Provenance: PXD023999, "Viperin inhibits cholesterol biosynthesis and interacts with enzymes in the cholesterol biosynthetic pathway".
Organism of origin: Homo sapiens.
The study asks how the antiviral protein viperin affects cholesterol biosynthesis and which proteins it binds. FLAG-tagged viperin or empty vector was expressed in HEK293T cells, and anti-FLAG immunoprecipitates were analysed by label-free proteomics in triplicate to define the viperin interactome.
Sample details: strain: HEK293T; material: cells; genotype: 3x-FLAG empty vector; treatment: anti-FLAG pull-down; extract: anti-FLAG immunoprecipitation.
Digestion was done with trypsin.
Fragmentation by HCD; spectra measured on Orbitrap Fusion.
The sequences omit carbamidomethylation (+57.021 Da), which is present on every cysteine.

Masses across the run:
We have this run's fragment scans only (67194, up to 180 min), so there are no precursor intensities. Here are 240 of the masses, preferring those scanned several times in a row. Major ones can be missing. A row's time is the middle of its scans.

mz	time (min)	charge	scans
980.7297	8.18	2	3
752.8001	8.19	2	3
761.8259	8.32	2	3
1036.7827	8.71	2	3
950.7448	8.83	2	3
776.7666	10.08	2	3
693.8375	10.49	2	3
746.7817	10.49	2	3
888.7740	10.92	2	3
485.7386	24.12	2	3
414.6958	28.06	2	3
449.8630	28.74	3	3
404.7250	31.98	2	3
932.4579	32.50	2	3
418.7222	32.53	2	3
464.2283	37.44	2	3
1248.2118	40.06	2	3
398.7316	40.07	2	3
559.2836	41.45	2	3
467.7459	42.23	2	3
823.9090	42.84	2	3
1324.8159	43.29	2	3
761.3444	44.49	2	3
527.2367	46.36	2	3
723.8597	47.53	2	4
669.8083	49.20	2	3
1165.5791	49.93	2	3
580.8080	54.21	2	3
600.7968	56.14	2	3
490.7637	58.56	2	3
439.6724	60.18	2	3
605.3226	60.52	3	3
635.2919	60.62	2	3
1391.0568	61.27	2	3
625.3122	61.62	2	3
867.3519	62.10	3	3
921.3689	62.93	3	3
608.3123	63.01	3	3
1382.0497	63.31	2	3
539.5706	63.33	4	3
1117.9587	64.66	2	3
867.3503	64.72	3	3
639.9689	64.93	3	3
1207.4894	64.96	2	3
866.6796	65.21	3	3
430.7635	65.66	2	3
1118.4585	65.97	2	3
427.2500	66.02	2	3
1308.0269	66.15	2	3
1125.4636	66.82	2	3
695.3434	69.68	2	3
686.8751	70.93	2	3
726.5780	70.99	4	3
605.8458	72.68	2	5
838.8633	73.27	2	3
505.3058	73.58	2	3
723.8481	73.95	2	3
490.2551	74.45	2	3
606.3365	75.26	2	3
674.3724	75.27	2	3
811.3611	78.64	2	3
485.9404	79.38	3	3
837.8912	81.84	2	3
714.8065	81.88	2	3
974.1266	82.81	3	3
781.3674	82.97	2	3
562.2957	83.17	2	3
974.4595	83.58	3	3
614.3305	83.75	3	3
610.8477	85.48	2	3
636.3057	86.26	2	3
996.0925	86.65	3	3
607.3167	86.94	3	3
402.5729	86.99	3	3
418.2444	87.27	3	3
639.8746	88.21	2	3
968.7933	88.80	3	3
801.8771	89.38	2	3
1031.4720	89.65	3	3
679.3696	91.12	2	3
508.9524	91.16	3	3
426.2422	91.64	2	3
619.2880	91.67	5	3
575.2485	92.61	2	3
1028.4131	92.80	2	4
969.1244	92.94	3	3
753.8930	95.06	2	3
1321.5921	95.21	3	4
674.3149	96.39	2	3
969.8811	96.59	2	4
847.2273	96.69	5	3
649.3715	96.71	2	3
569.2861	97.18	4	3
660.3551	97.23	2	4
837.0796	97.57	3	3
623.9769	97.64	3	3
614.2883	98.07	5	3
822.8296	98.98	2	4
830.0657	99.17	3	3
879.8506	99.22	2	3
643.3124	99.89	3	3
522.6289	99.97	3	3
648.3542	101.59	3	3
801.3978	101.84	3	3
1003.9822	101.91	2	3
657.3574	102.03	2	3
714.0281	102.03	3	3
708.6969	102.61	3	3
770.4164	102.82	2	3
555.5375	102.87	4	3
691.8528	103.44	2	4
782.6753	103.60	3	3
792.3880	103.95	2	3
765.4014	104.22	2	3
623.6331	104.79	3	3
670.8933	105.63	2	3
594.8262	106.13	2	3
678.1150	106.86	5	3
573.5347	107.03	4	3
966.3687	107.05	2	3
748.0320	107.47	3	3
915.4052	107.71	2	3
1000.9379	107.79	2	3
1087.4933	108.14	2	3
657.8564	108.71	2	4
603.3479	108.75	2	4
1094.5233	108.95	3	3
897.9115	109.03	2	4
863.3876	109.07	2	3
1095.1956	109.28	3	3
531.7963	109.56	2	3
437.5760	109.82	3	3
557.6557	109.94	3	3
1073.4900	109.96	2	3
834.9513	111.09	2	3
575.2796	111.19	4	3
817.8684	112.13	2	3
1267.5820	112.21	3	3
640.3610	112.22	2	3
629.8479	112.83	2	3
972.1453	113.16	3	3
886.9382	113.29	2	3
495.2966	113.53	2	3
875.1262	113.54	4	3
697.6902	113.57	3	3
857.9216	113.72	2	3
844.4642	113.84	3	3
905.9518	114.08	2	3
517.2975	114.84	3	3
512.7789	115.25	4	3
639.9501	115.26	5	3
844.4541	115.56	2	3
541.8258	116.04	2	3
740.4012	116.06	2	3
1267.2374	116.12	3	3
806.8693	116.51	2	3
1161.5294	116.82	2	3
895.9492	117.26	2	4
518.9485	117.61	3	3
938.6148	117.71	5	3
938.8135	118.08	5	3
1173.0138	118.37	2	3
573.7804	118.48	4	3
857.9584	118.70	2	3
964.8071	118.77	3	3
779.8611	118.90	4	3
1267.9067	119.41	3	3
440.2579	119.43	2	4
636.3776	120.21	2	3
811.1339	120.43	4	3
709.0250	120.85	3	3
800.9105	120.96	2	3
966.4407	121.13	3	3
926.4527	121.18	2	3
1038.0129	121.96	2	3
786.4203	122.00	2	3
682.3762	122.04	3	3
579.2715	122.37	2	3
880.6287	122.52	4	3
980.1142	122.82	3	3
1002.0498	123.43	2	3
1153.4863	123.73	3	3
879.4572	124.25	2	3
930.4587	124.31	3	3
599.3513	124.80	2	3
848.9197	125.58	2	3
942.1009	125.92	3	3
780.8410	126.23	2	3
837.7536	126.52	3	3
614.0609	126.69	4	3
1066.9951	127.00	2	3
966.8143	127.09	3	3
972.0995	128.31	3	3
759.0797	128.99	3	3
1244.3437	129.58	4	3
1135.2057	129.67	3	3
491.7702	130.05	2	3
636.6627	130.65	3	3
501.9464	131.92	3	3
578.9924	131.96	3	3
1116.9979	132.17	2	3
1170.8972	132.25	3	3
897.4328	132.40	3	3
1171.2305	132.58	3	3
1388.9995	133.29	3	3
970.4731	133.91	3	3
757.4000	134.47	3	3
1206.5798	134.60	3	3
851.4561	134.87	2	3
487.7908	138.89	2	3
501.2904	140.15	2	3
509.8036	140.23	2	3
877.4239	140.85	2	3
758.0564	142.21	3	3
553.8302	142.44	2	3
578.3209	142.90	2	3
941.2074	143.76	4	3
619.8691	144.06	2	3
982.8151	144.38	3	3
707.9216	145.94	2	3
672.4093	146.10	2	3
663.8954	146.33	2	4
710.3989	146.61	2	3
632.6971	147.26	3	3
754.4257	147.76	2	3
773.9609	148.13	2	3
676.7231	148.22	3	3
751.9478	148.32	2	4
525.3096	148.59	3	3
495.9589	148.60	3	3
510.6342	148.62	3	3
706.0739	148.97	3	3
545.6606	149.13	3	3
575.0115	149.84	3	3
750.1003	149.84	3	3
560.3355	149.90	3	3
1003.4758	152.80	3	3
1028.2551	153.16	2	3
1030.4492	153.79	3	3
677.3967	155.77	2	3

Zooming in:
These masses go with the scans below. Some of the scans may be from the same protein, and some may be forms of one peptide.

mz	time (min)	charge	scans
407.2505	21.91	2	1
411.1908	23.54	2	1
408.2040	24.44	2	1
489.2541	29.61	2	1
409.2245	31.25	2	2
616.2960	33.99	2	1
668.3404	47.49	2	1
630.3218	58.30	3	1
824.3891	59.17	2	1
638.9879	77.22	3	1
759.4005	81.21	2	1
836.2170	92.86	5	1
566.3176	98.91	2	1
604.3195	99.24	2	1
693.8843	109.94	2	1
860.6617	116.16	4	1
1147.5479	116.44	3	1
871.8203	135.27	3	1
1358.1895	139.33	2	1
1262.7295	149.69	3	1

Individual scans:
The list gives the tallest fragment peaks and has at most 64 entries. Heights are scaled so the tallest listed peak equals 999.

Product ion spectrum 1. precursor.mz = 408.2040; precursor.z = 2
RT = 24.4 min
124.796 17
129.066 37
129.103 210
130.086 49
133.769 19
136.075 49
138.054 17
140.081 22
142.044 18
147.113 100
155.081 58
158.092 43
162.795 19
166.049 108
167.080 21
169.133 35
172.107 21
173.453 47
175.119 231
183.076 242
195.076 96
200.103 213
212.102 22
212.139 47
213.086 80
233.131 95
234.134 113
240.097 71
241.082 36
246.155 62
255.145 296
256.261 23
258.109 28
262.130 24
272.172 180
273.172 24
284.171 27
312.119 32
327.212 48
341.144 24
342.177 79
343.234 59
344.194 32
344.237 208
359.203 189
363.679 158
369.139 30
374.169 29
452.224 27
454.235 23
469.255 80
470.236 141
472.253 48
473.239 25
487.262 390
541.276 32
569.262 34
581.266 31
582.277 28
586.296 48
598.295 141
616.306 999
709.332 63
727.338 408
Best match: AQEQSPR 99%
From: Cytokine-like nuclear factor N-PAC (GLYR1, Q49A26)
Fragment annotation: 158.092 y1-NH3+, 172.107 a2+, 175.119 y1+, 183.076 b2-NH3+, 200.103 b2+, 240.097 QE-H2O internal, 255.145 y2-NH3+, 258.109 QE internal, 272.172 y2+, 312.119 b3-NH3+, 342.177 y3-NH3+, 359.203 y3+, 363.679 y6-H2O++, 469.255 y4-H2O+, 470.236 y4-NH3+, 487.262 y4+, 598.295 y5-H2O+, 616.306 y5+, 727.338 y6-NH3+

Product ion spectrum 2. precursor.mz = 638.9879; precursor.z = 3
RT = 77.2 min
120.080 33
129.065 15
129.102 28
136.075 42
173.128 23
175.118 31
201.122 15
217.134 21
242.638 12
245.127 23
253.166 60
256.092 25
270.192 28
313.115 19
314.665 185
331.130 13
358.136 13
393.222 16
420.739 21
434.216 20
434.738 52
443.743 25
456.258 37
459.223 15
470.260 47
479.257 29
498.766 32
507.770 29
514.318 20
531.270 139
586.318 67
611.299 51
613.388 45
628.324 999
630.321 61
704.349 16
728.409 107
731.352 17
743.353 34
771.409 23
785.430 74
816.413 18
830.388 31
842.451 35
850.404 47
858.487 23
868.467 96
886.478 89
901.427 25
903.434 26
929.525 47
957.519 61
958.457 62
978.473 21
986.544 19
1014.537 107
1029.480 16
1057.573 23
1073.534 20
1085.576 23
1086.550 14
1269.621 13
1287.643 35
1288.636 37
Best match: LRPFVDGTAGASDPPCVR 99%
From: Kinesin-like protein KIF22 (KIF22, Q14807)
Fragment annotation: 120.080 immonium F, 129.065 AG internal, 175.118 y1+, 217.134 PF-CO internal, 245.127 PF internal, 253.166 b2-NH3+, 270.192 b2+, 314.665 y5++, 393.222 b7++, 434.216 y3+, 434.738 b8-H2O++, 443.743 b8++, 459.223 PFVD internal, 470.260 b9-H2O++, 479.257 b9++, 498.766 b10-H2O++, 507.770 b10++, 514.318 b4+, 531.270 y4+, 611.299 y5-NH3+, 613.388 b5+, 628.324 y5+, 728.409 b6+, 743.353 y6+, 785.430 b7+, 830.388 y7+, 858.487 a8+, 868.467 b8-H2O+, 886.478 b8+, 901.427 y8+, 929.525 a9+, 957.519 b9+, 958.457 y9+, 986.544 a10+, 1014.537 b10+, 1029.480 y10+, 1057.573 a11+, 1085.576 b11+, 1269.621 b13-H2O+, 1287.643 b13+, 1288.636 b13+ iso1

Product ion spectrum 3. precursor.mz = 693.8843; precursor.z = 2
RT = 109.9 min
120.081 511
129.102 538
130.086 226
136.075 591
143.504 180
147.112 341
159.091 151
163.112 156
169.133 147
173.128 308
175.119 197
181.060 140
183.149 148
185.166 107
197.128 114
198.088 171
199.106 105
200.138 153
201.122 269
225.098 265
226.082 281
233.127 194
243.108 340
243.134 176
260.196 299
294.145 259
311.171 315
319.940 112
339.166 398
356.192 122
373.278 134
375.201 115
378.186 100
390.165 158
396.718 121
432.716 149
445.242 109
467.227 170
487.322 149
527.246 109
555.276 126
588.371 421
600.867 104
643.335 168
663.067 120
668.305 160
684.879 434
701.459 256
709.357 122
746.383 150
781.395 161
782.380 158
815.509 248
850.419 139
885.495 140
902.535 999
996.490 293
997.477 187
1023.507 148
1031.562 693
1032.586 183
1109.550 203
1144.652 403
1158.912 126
Best match: QNLESNLTNLIK 99%
From: E3 ubiquitin-protein ligase Midline-1 (MID1, O15344)
Fragment annotation: 129.102 y1-H2O+, 130.086 y1-NH3+, 147.112 y1+, 225.098 b2-H2O+, 226.082 b2-NH3+, 243.108 b2+, 243.134 LE internal, 260.196 y2+, 339.166 b3-NH3+, 356.192 b3+, 373.278 y3+, 467.227 b4-H2O+, 487.322 y4+, 588.371 y5+, 668.305 b6-H2O+, 684.879 p-H2O++, 701.459 y6+, 815.509 y7+, 885.495 y8-NH3+, 902.535 y8+, 1031.562 y9+, 1109.550 b10-H2O+, 1144.652 y10+

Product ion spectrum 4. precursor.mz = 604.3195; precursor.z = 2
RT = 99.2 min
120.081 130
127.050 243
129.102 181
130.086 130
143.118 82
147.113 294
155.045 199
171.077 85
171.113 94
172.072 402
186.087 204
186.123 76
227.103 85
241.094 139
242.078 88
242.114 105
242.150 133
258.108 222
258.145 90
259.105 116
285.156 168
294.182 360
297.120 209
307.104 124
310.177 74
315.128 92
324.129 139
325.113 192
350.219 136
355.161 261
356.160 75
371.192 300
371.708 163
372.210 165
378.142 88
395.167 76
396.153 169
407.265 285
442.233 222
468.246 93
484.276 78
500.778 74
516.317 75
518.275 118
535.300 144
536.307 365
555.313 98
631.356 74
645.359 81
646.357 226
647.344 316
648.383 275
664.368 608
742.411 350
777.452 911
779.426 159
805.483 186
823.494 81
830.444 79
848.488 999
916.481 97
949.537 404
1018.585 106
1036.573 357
Best match: GNSTAIQELFK 99%
From: Tubulin beta chain (TUBB, P07437) (or a close relative)
Fragment annotation: 120.081 immonium F, 129.102 y1-H2O+, 130.086 y1-NH3+, 147.113 y1+, 155.045 b2-NH3+, 172.072 b2+, 241.094 b3-H2O+, 242.078 b3-NH3+, 242.150 IQ internal, 258.108 QE internal, 259.105 b3+, 294.182 y2+, 371.192 IQE internal, 407.265 y3+, 442.233 AIQE internal, 484.276 IQEL internal, 536.307 y4+, 646.357 y5-H2O+, 647.344 y5-NH3+, 664.368 y5+, 777.452 y6+, 848.488 y7+, 949.537 y8+, 1036.573 y9+

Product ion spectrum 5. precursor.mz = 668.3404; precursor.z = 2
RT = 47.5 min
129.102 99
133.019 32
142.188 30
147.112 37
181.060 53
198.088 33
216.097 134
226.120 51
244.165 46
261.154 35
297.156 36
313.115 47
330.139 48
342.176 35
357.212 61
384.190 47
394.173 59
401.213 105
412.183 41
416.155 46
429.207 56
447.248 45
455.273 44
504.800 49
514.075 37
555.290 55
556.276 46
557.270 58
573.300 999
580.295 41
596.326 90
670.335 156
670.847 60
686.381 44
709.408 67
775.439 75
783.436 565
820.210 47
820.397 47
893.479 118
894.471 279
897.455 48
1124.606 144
Best match: no peptide assigned

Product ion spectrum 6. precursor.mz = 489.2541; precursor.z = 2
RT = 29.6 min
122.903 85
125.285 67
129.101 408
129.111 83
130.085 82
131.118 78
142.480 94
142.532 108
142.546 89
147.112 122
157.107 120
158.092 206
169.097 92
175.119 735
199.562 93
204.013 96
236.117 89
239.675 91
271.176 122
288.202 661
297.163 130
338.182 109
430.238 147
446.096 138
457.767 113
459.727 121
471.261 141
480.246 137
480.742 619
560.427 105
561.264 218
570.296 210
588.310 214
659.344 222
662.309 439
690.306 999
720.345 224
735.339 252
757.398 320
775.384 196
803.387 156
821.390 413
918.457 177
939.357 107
Best match: RTSSEELR 99%
From: SLAIN motif-containing protein 2 (SLAIN2, Q9P270)
Fragment annotation: 129.111 a1+, 157.107 y1-H2O+, 158.092 y1-NH3+, 175.119 y1+, 271.176 y2-NH3+, 288.202 y2+, 480.246 p-H2O++, 480.742 p-NH3++, 561.264 b5+, 662.309 a6+, 690.306 b6+, 720.345 y6+, 803.387 b7+, 821.390 y7+

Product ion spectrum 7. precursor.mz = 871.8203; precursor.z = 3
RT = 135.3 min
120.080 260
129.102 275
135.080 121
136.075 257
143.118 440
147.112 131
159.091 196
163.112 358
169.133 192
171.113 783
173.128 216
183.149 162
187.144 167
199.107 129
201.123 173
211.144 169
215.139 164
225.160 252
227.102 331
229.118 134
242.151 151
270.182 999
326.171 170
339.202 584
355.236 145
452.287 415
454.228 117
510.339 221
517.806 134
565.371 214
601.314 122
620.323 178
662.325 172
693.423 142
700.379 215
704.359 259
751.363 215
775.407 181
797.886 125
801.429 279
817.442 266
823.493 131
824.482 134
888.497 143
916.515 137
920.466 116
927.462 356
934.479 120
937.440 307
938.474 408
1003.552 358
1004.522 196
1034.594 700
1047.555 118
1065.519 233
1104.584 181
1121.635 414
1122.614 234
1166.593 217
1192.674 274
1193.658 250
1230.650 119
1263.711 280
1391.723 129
Best match: AVVMPLQLIQEQAASPNAEIHILK 90%
From: Kinesin-like protein KIF22 (KIF22, Q14807)
Fragment annotation: 129.102 y1-H2O+, 143.118 a2+, 147.112 y1+, 171.113 b2+, 187.144 y3++, 270.182 b3+, 339.202 PLQ internal, 355.236 LQL internal, 452.287 PLQL internal, 510.339 y4+, 517.806 y9++, 565.371 PLQLI internal, 662.325 PNAEIH internal, 823.493 y7+, 1034.594 y9+, 1104.584 y10-NH3+, 1121.635 y10+, 1192.674 y11+, 1263.711 y12+

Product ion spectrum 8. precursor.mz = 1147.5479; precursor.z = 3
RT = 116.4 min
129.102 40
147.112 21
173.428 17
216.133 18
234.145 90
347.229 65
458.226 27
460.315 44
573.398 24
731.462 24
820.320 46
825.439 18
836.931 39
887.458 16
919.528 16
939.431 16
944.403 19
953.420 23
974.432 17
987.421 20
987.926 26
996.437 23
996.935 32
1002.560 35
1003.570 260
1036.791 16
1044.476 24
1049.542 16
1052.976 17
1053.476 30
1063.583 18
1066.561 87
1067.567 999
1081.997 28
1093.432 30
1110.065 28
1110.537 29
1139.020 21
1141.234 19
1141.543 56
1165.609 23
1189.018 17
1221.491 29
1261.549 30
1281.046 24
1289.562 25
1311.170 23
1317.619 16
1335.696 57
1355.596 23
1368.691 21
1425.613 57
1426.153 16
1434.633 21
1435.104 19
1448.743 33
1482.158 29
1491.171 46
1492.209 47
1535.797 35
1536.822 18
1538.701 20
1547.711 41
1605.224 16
Best match: KEAESCDCLQGFQ[+0.9840]LTHSLGGGTGSGMGTLLISK 55%; else KEAESCDCLQGFQLTHSLGGGTGSGMGTLLISK selected as M+1 25%; else KEAESCDCLQ[+0.9840]GFQLTHSLGGGTGSGMGTLLISK 5%; else KEAESCDCLQ[+0.9840]GFQLTHSLGGGTGSGMGTLLLSK 5%
From: Tubulin beta chain (TUBB, P07437) (or a close relative)
Fragment annotation (top candidate): 129.102 y1-H2O+, 147.112 y1+, 216.133 y2-H2O+, 234.145 y2+, 347.229 y3+, 458.226 b4+, 460.315 y4+, 573.398 y5+, 731.462 y7+, 820.320 b7+, 836.931 y18++, 887.458 y19++, 919.528 y9+, 944.403 b16-H2O++, 953.420 b16++, 987.926 b17-H2O++, 996.935 b17++, 1044.476 b18-H2O++, 1053.476 b18++, 1063.583 y11+, 1081.997 b19++, 1093.432 b9+, 1139.020 b21++, 1141.543 p-H2O+++, 1165.609 y24-H2O++, 1221.491 b10+, 1261.549 b24++, 1281.046 b25-H2O++, 1311.170 y26++, 1335.696 y15+, 1355.596 b26++, 1368.691 y27++, 1425.613 b28-H2O++, 1434.633 b28++, 1482.158 b29-H2O++, 1491.171 b29++, 1492.209 y29++, 1535.797 y17+, 1538.701 b30-H2O++, 1547.711 b30++

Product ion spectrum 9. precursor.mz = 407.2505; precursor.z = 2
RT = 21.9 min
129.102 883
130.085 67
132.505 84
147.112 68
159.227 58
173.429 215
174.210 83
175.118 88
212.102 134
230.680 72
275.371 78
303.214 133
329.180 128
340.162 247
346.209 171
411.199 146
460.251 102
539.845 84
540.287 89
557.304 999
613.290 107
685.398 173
Best match: KKPNQAK 99%
From: ADP-ribosylation factor GTPase-activating protein 3 (ARFGAP3, Q9NP61)
Fragment annotation: 129.102 y1-H2O+, 130.085 y1-NH3+, 147.112 y1+, 212.102 PN internal, 329.180 y3-NH3+, 340.162 PNQ internal, 346.209 y3+, 411.199 PNQA internal, 460.251 y4+, 557.304 y5+, 685.398 y6+

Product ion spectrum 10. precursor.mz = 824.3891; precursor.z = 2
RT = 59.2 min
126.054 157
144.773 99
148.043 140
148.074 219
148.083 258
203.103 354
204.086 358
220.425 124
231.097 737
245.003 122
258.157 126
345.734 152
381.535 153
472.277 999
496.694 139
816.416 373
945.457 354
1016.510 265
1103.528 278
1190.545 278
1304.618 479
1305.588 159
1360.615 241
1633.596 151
Best match: TELNSSAESEQPLDK 99%
From: PAX3- and PAX7-binding protein 1 (PAXBP1, Q9Y5B6)
Fragment annotation: 203.103 a2+, 231.097 b2+, 472.277 y4+, 816.416 y7+, 945.457 y8+, 1016.510 y9+, 1103.528 y10+, 1190.545 y11+, 1304.618 y12+

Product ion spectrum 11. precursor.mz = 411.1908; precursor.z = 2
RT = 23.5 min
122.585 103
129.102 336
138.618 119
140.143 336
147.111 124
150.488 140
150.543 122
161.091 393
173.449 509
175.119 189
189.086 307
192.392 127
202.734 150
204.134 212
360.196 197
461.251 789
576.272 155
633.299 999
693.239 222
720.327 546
Best match: TSGDTNAR 99%
From: Nuclear pore complex protein Nup93 (NUP93, Q8N1F7)
Fragment annotation: 161.091 a2+, 175.119 y1+, 189.086 b2+, 360.196 y3+, 461.251 y4+, 576.272 y5+, 633.299 y6+, 720.327 y7+

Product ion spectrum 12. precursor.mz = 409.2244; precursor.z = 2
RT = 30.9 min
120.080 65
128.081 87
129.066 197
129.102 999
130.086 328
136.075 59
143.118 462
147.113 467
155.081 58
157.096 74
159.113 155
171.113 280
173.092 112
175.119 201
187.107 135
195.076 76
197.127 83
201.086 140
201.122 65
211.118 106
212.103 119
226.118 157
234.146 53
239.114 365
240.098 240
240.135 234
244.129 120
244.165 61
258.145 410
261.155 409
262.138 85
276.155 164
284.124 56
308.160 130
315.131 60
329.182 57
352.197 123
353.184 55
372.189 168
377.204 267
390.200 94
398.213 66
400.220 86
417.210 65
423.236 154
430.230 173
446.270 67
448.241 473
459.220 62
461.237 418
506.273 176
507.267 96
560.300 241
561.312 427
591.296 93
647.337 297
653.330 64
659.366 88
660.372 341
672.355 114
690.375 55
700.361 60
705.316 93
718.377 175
Best match: VASVAENK 99%
From: Nuclear pore complex protein Nup93 (NUP93, Q8N1F7)
Fragment annotation: 129.102 y1-H2O+, 130.086 y1-NH3+, 143.118 a2+, 147.113 y1+, 171.113 b2+, 240.135 b3-H2O+, 244.129 y2-NH3+, 258.145 b3+, 261.155 y2+, 315.131 AEN internal, 329.182 ASVA internal, 372.189 y3-H2O+, 390.200 y3+, 400.220 p-H2O++, 461.237 y4+, 560.300 y5+, 647.337 y6+, 653.330 b7-H2O+, 700.361 y7-H2O+, 718.377 y7+

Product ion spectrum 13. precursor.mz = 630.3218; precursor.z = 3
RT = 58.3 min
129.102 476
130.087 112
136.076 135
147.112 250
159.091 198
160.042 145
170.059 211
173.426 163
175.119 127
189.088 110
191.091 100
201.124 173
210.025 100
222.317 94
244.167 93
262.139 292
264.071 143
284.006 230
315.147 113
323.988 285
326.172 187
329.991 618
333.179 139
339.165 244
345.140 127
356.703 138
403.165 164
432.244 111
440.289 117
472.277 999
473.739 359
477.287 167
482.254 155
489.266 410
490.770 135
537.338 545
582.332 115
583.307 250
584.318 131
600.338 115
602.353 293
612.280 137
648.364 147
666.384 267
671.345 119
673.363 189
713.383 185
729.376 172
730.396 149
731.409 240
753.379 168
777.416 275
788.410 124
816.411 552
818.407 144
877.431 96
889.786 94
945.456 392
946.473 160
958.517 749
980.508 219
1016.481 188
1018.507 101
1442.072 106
Compared with scan 10, the neutral mass is about 241.18 Da heavier. Shared peaks include scan 10's y7+ and y8+. Moved by the same mass: scan 10's b2+ to 472.277 (b4+ here).
Best match: IKTELNSSAESEQPLDK 99%
From: PAX3- and PAX7-binding protein 1 (PAXBP1, Q9Y5B6)
Fragment annotation: 129.102 y1-H2O+, 130.087 y1-NH3+, 147.112 y1+, 262.139 y2+, 326.172 PLD internal, 345.140 SEQ internal, 472.277 b4+, 582.332 y5-H2O+, 583.307 y5-NH3+, 600.338 y5+, 729.376 y6+, 816.411 y7+, 945.456 y8+, 1016.481 y9+

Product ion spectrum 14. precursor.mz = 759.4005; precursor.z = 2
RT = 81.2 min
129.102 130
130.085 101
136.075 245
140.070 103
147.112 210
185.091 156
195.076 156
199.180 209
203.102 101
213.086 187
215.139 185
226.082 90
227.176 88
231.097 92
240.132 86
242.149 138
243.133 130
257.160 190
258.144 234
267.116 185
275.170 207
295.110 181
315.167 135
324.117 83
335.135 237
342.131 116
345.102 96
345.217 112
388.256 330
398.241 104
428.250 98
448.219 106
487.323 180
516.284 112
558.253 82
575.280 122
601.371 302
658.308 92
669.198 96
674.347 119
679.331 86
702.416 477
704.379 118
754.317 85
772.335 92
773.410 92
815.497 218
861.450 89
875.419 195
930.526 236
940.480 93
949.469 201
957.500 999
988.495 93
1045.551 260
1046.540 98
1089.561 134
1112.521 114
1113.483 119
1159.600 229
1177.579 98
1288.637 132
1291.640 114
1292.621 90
Best match: LINGYPSVVNAENK 99%
From: PAX3- and PAX7-binding protein 1 (PAXBP1, Q9Y5B6)
Fragment annotation: 129.102 y1-H2O+, 130.085 y1-NH3+, 136.075 immonium Y, 147.112 y1+, 199.180 a2+, 227.176 b2+, 335.135 NGY internal, 398.241 b4+, 448.219 INGY internal, 558.253 y5-NH3+, 575.280 y5+, 674.347 y6+, 773.410 y7+, 940.480 y9-NH3+, 957.500 y9+, 1177.579 y11+, 1291.640 y12+
Probably co-isolated: ETENDDLTNVIQK (2+), giving 231.097 b2+, 275.170 y2+, 388.256 y3+, 487.323 y4+, 601.371 y5+, 702.416 y6+, 815.497 y7+, 930.526 y8+, 1045.551 y9+, 1159.600 y10+, 1288.637 y11+

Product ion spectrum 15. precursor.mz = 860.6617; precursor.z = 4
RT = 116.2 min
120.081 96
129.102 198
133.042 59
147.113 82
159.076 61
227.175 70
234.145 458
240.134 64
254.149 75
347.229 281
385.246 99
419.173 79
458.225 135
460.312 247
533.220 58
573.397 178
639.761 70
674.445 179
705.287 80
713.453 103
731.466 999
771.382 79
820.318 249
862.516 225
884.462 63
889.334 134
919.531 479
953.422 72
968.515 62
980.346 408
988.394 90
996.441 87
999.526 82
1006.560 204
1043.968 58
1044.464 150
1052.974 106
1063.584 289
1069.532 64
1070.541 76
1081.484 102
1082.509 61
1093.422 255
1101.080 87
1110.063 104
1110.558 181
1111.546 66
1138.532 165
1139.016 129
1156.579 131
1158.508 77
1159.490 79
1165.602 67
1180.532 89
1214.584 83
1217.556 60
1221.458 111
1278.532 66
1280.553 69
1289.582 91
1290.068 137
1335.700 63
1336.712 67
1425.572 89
Best match: KEAESCDCLQGFQLTHSLGGGTGSGMGTLLISK 70%; else KEAESCDCLQGFQLTHSLGGGTGSGMGTLLLSK 30%
Mass alone cannot separate the I and L versions.
From: Tubulin beta chain (TUBB, P07437) (or a close relative)
Fragment annotation (top candidate): 120.081 immonium F, 129.102 y1-H2O+, 133.042 immonium C(cam), 147.113 y1+, 159.076 GT internal, 227.175 LL internal, 234.145 y2+, 240.134 b2-H2O+, 347.229 y3+, 385.246 GTLL internal, 458.225 b4+, 460.312 y4+, 573.397 y5+, 639.761 b11++, 674.445 y6+, 705.287 b6+, 713.453 y7-H2O+, 731.466 y7+, 820.318 b7+, 862.516 y8+, 919.531 y9+, 980.346 b8+, 996.441 b17++, 999.526 y21-NH3++, 1006.560 y10+, 1043.968 b18-H2O++, 1044.464 b18-NH3++, 1052.974 b18++, 1063.584 y11+, 1081.484 b19++, 1093.422 b9+, 1101.080 y23-H2O++, 1110.063 y23++, 1110.558 y23++ iso1, 1165.602 y24-NH3++, 1180.532 b22-NH3++, 1217.556 b23++, 1280.553 b25-H2O++, 1289.582 b25++, 1335.700 y15+, 1336.712 y15+ iso1, 1425.572 b12+

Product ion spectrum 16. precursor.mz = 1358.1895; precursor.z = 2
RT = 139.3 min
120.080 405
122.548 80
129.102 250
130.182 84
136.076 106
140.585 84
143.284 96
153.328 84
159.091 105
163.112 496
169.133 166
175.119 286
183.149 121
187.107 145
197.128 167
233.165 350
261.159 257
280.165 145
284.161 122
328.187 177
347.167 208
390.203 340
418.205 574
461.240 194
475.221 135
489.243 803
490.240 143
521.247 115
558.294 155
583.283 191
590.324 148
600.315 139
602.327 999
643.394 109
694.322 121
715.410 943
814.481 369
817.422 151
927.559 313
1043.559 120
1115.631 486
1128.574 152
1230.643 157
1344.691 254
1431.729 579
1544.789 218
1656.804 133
Best match: FLEAPVSGNQQLSNDGMLVILAAGDR 99%
From: Cytokine-like nuclear factor N-PAC (GLYR1, Q49A26)
Fragment annotation: 120.080 immonium F, 169.133 PV-CO internal, 175.119 y1+, 187.107 VS internal, 197.128 PV internal, 233.165 a2+, 261.159 b2+, 284.161 PVS internal, 347.167 y3+, 390.203 b3+, 418.205 y4+, 461.240 b4+, 489.243 y5+, 558.294 b5+, 583.283 PVSGNQ internal, 602.327 y6+, 715.410 y7+, 814.481 y8+, 927.559 y9+, 1115.631 y11+, 1230.643 y12+, 1344.691 y13+, 1431.729 y14+

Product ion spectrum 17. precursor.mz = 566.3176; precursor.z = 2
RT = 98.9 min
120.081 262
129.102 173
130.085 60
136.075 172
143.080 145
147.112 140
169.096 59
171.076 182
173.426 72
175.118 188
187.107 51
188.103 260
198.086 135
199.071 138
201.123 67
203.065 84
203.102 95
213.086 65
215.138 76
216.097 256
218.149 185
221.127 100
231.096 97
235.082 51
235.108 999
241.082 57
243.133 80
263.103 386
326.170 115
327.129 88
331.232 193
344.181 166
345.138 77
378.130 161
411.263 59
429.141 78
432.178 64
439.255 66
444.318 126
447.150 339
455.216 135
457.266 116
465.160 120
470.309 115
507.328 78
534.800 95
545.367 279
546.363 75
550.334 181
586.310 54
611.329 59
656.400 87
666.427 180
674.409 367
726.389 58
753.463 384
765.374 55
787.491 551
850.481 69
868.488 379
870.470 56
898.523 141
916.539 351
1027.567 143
Best match: NTELETLLAK 99%
From: E3 ubiquitin-protein ligase Midline-1 (MID1, O15344)
Fragment annotation: 129.102 y1-H2O+, 130.085 y1-NH3+, 147.112 y1+, 188.103 a2+, 198.086 b2-H2O+, 199.071 b2-NH3+, 201.123 y2-NH3+, 216.097 b2+, 218.149 y2+, 326.170 TEL-H2O internal, 327.129 b3-H2O+, 331.232 y3+, 344.181 TEL internal, 345.138 b3+, 444.318 y4+, 457.266 LETL internal, 545.367 y5+, 656.400 y6-H2O+, 674.409 y6+, 787.491 y7+, 898.523 y8-H2O+, 916.539 y8+

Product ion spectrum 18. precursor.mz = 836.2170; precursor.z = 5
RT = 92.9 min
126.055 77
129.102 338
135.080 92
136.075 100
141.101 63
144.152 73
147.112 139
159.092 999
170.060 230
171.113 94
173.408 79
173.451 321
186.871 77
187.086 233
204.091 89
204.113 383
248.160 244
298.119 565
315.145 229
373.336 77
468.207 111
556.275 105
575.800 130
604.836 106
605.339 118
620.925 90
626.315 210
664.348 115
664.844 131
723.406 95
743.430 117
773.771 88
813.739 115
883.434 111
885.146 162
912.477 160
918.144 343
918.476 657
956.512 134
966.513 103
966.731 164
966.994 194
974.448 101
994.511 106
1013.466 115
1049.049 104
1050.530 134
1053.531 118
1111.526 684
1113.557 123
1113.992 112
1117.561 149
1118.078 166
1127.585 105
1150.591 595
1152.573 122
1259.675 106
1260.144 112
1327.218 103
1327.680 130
Best match: WQPTASEPVKDADPHFHHFLLSQTEKPAVCYQAITK 90%
From: Cytokine-like nuclear factor N-PAC (GLYR1, Q49A26)
Fragment annotation: 129.102 y1-H2O+, 136.075 immonium Y, 147.112 y1+, 159.092 immonium W, 248.160 y2+, 298.119 b2-NH3+, 315.145 b2+, 575.800 y10++, 626.315 PVKDAD internal, 723.406 y6+, 883.434 y7+, 918.144 y23+++, 918.476 y23+++ iso1, 966.513 y17-H2O++, 1049.049 y18++, 1053.531 y9+, 1150.591 y10+

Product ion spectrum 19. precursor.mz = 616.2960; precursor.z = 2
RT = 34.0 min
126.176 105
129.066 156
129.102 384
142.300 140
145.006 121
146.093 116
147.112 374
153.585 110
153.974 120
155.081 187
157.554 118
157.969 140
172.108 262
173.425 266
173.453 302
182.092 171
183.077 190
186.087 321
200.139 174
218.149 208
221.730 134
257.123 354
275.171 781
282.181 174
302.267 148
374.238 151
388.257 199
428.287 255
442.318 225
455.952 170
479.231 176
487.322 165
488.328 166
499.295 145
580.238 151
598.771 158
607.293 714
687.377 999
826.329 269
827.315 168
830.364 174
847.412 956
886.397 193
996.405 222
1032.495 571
Best match: QAGQCGNQIGAK 99%
From: Tubulin beta chain (TUBB, P07437) (or a close relative)
Fragment annotation: 129.066 AG internal, 129.102 y1-H2O+, 147.112 y1+, 172.108 a2+, 182.092 b2-H2O+, 183.077 b2-NH3+, 186.087 GQ internal, 200.139 y2-H2O+, 218.149 y2+, 257.123 b3+, 275.171 y3+, 388.257 y4+, 499.295 y5-NH3+, 607.293 p-H2O++, 687.377 y7+, 826.329 b8-H2O+, 827.315 b8-NH3+, 847.412 y8+, 1032.495 y10+

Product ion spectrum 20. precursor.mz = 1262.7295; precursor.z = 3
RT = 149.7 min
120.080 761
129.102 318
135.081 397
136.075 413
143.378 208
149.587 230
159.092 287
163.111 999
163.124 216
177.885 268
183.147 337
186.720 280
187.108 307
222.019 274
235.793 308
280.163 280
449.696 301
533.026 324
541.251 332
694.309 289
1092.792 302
Best match: unassigned

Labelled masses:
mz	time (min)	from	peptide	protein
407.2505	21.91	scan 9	KKPNQAK	ARFGAP3
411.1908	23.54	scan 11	TSGDTNAR	NUP93
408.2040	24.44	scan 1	AQEQSPR	GLYR1
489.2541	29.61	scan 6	RTSSEELR	SLAIN2
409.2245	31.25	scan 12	VASVAENK	NUP93
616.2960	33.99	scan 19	QAGQCGNQIGAK	TUBB (or a close relative)
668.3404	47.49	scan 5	unassigned	-
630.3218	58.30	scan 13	IKTELNSSAESEQPLDK	PAXBP1
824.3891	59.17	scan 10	TELNSSAESEQPLDK	PAXBP1
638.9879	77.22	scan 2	LRPFVDGTAGASDPPCVR	KIF22
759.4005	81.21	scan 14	LINGYPSVVNAENK	PAXBP1
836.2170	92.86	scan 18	WQPTASEPVKDADPHFHHFLLSQTEKPAVCYQAITK	GLYR1
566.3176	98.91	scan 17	NTELETLLAK	MID1
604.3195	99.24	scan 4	GNSTAIQELFK	TUBB (or a close relative)
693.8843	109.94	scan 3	QNLESNLTNLIK	MID1
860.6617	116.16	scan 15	KEAESCDCLQGFQLTHSLGGGTGSGMGTLLISK (I or L uncertain)	TUBB (or a close relative)
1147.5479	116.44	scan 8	KEAESCDCLQGFQ[+0.9840]LTHSLGGGTGSGMGTLLISK (modification uncertain)	TUBB (or a close relative)
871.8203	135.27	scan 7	AVVMPLQLIQEQAASPNAEIHILK	KIF22
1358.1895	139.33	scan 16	FLEAPVSGNQQLSNDGMLVILAAGDR	GLYR1
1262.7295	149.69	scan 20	unassigned	-

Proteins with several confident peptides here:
- Scans 1, 16 and 18: 3 peptides of Cytokine-like nuclear factor N-PAC (GLYR1, Q49A26). These scans cover residues 163-169, 202-237 and 382-407 of its 553 residues.
- Scans 2 and 7: 2 peptides of Kinesin-like protein KIF22 (KIF22, Q14807). These scans cover residues 50-67 and 529-552 of its 665 residues.
- Scans 3 and 17: 2 peptides of E3 ubiquitin-protein ligase Midline-1 (MID1, O15344). These scans cover residues 221-232 and 234-243 of its 667 residues.
- Scans 4, 8, 15 and 19: 3 peptides of Tubulin beta chain (TUBB, P07437). These scans cover residues 8-19, 122-154 and 369-379 of its 444 residues. Each could also come from a close relative.
- Scans 10, 13 and 14: 3 peptides of PAX3- and PAX7-binding protein 1 (PAXBP1, Q9Y5B6). These scans cover residues 148-164 and 714-727 of its 917 residues.
- Scans 11 and 12: 2 peptides of Nuclear pore complex protein Nup93 (NUP93, Q8N1F7). These scans cover residues 612-619 and 803-810 of its 819 residues.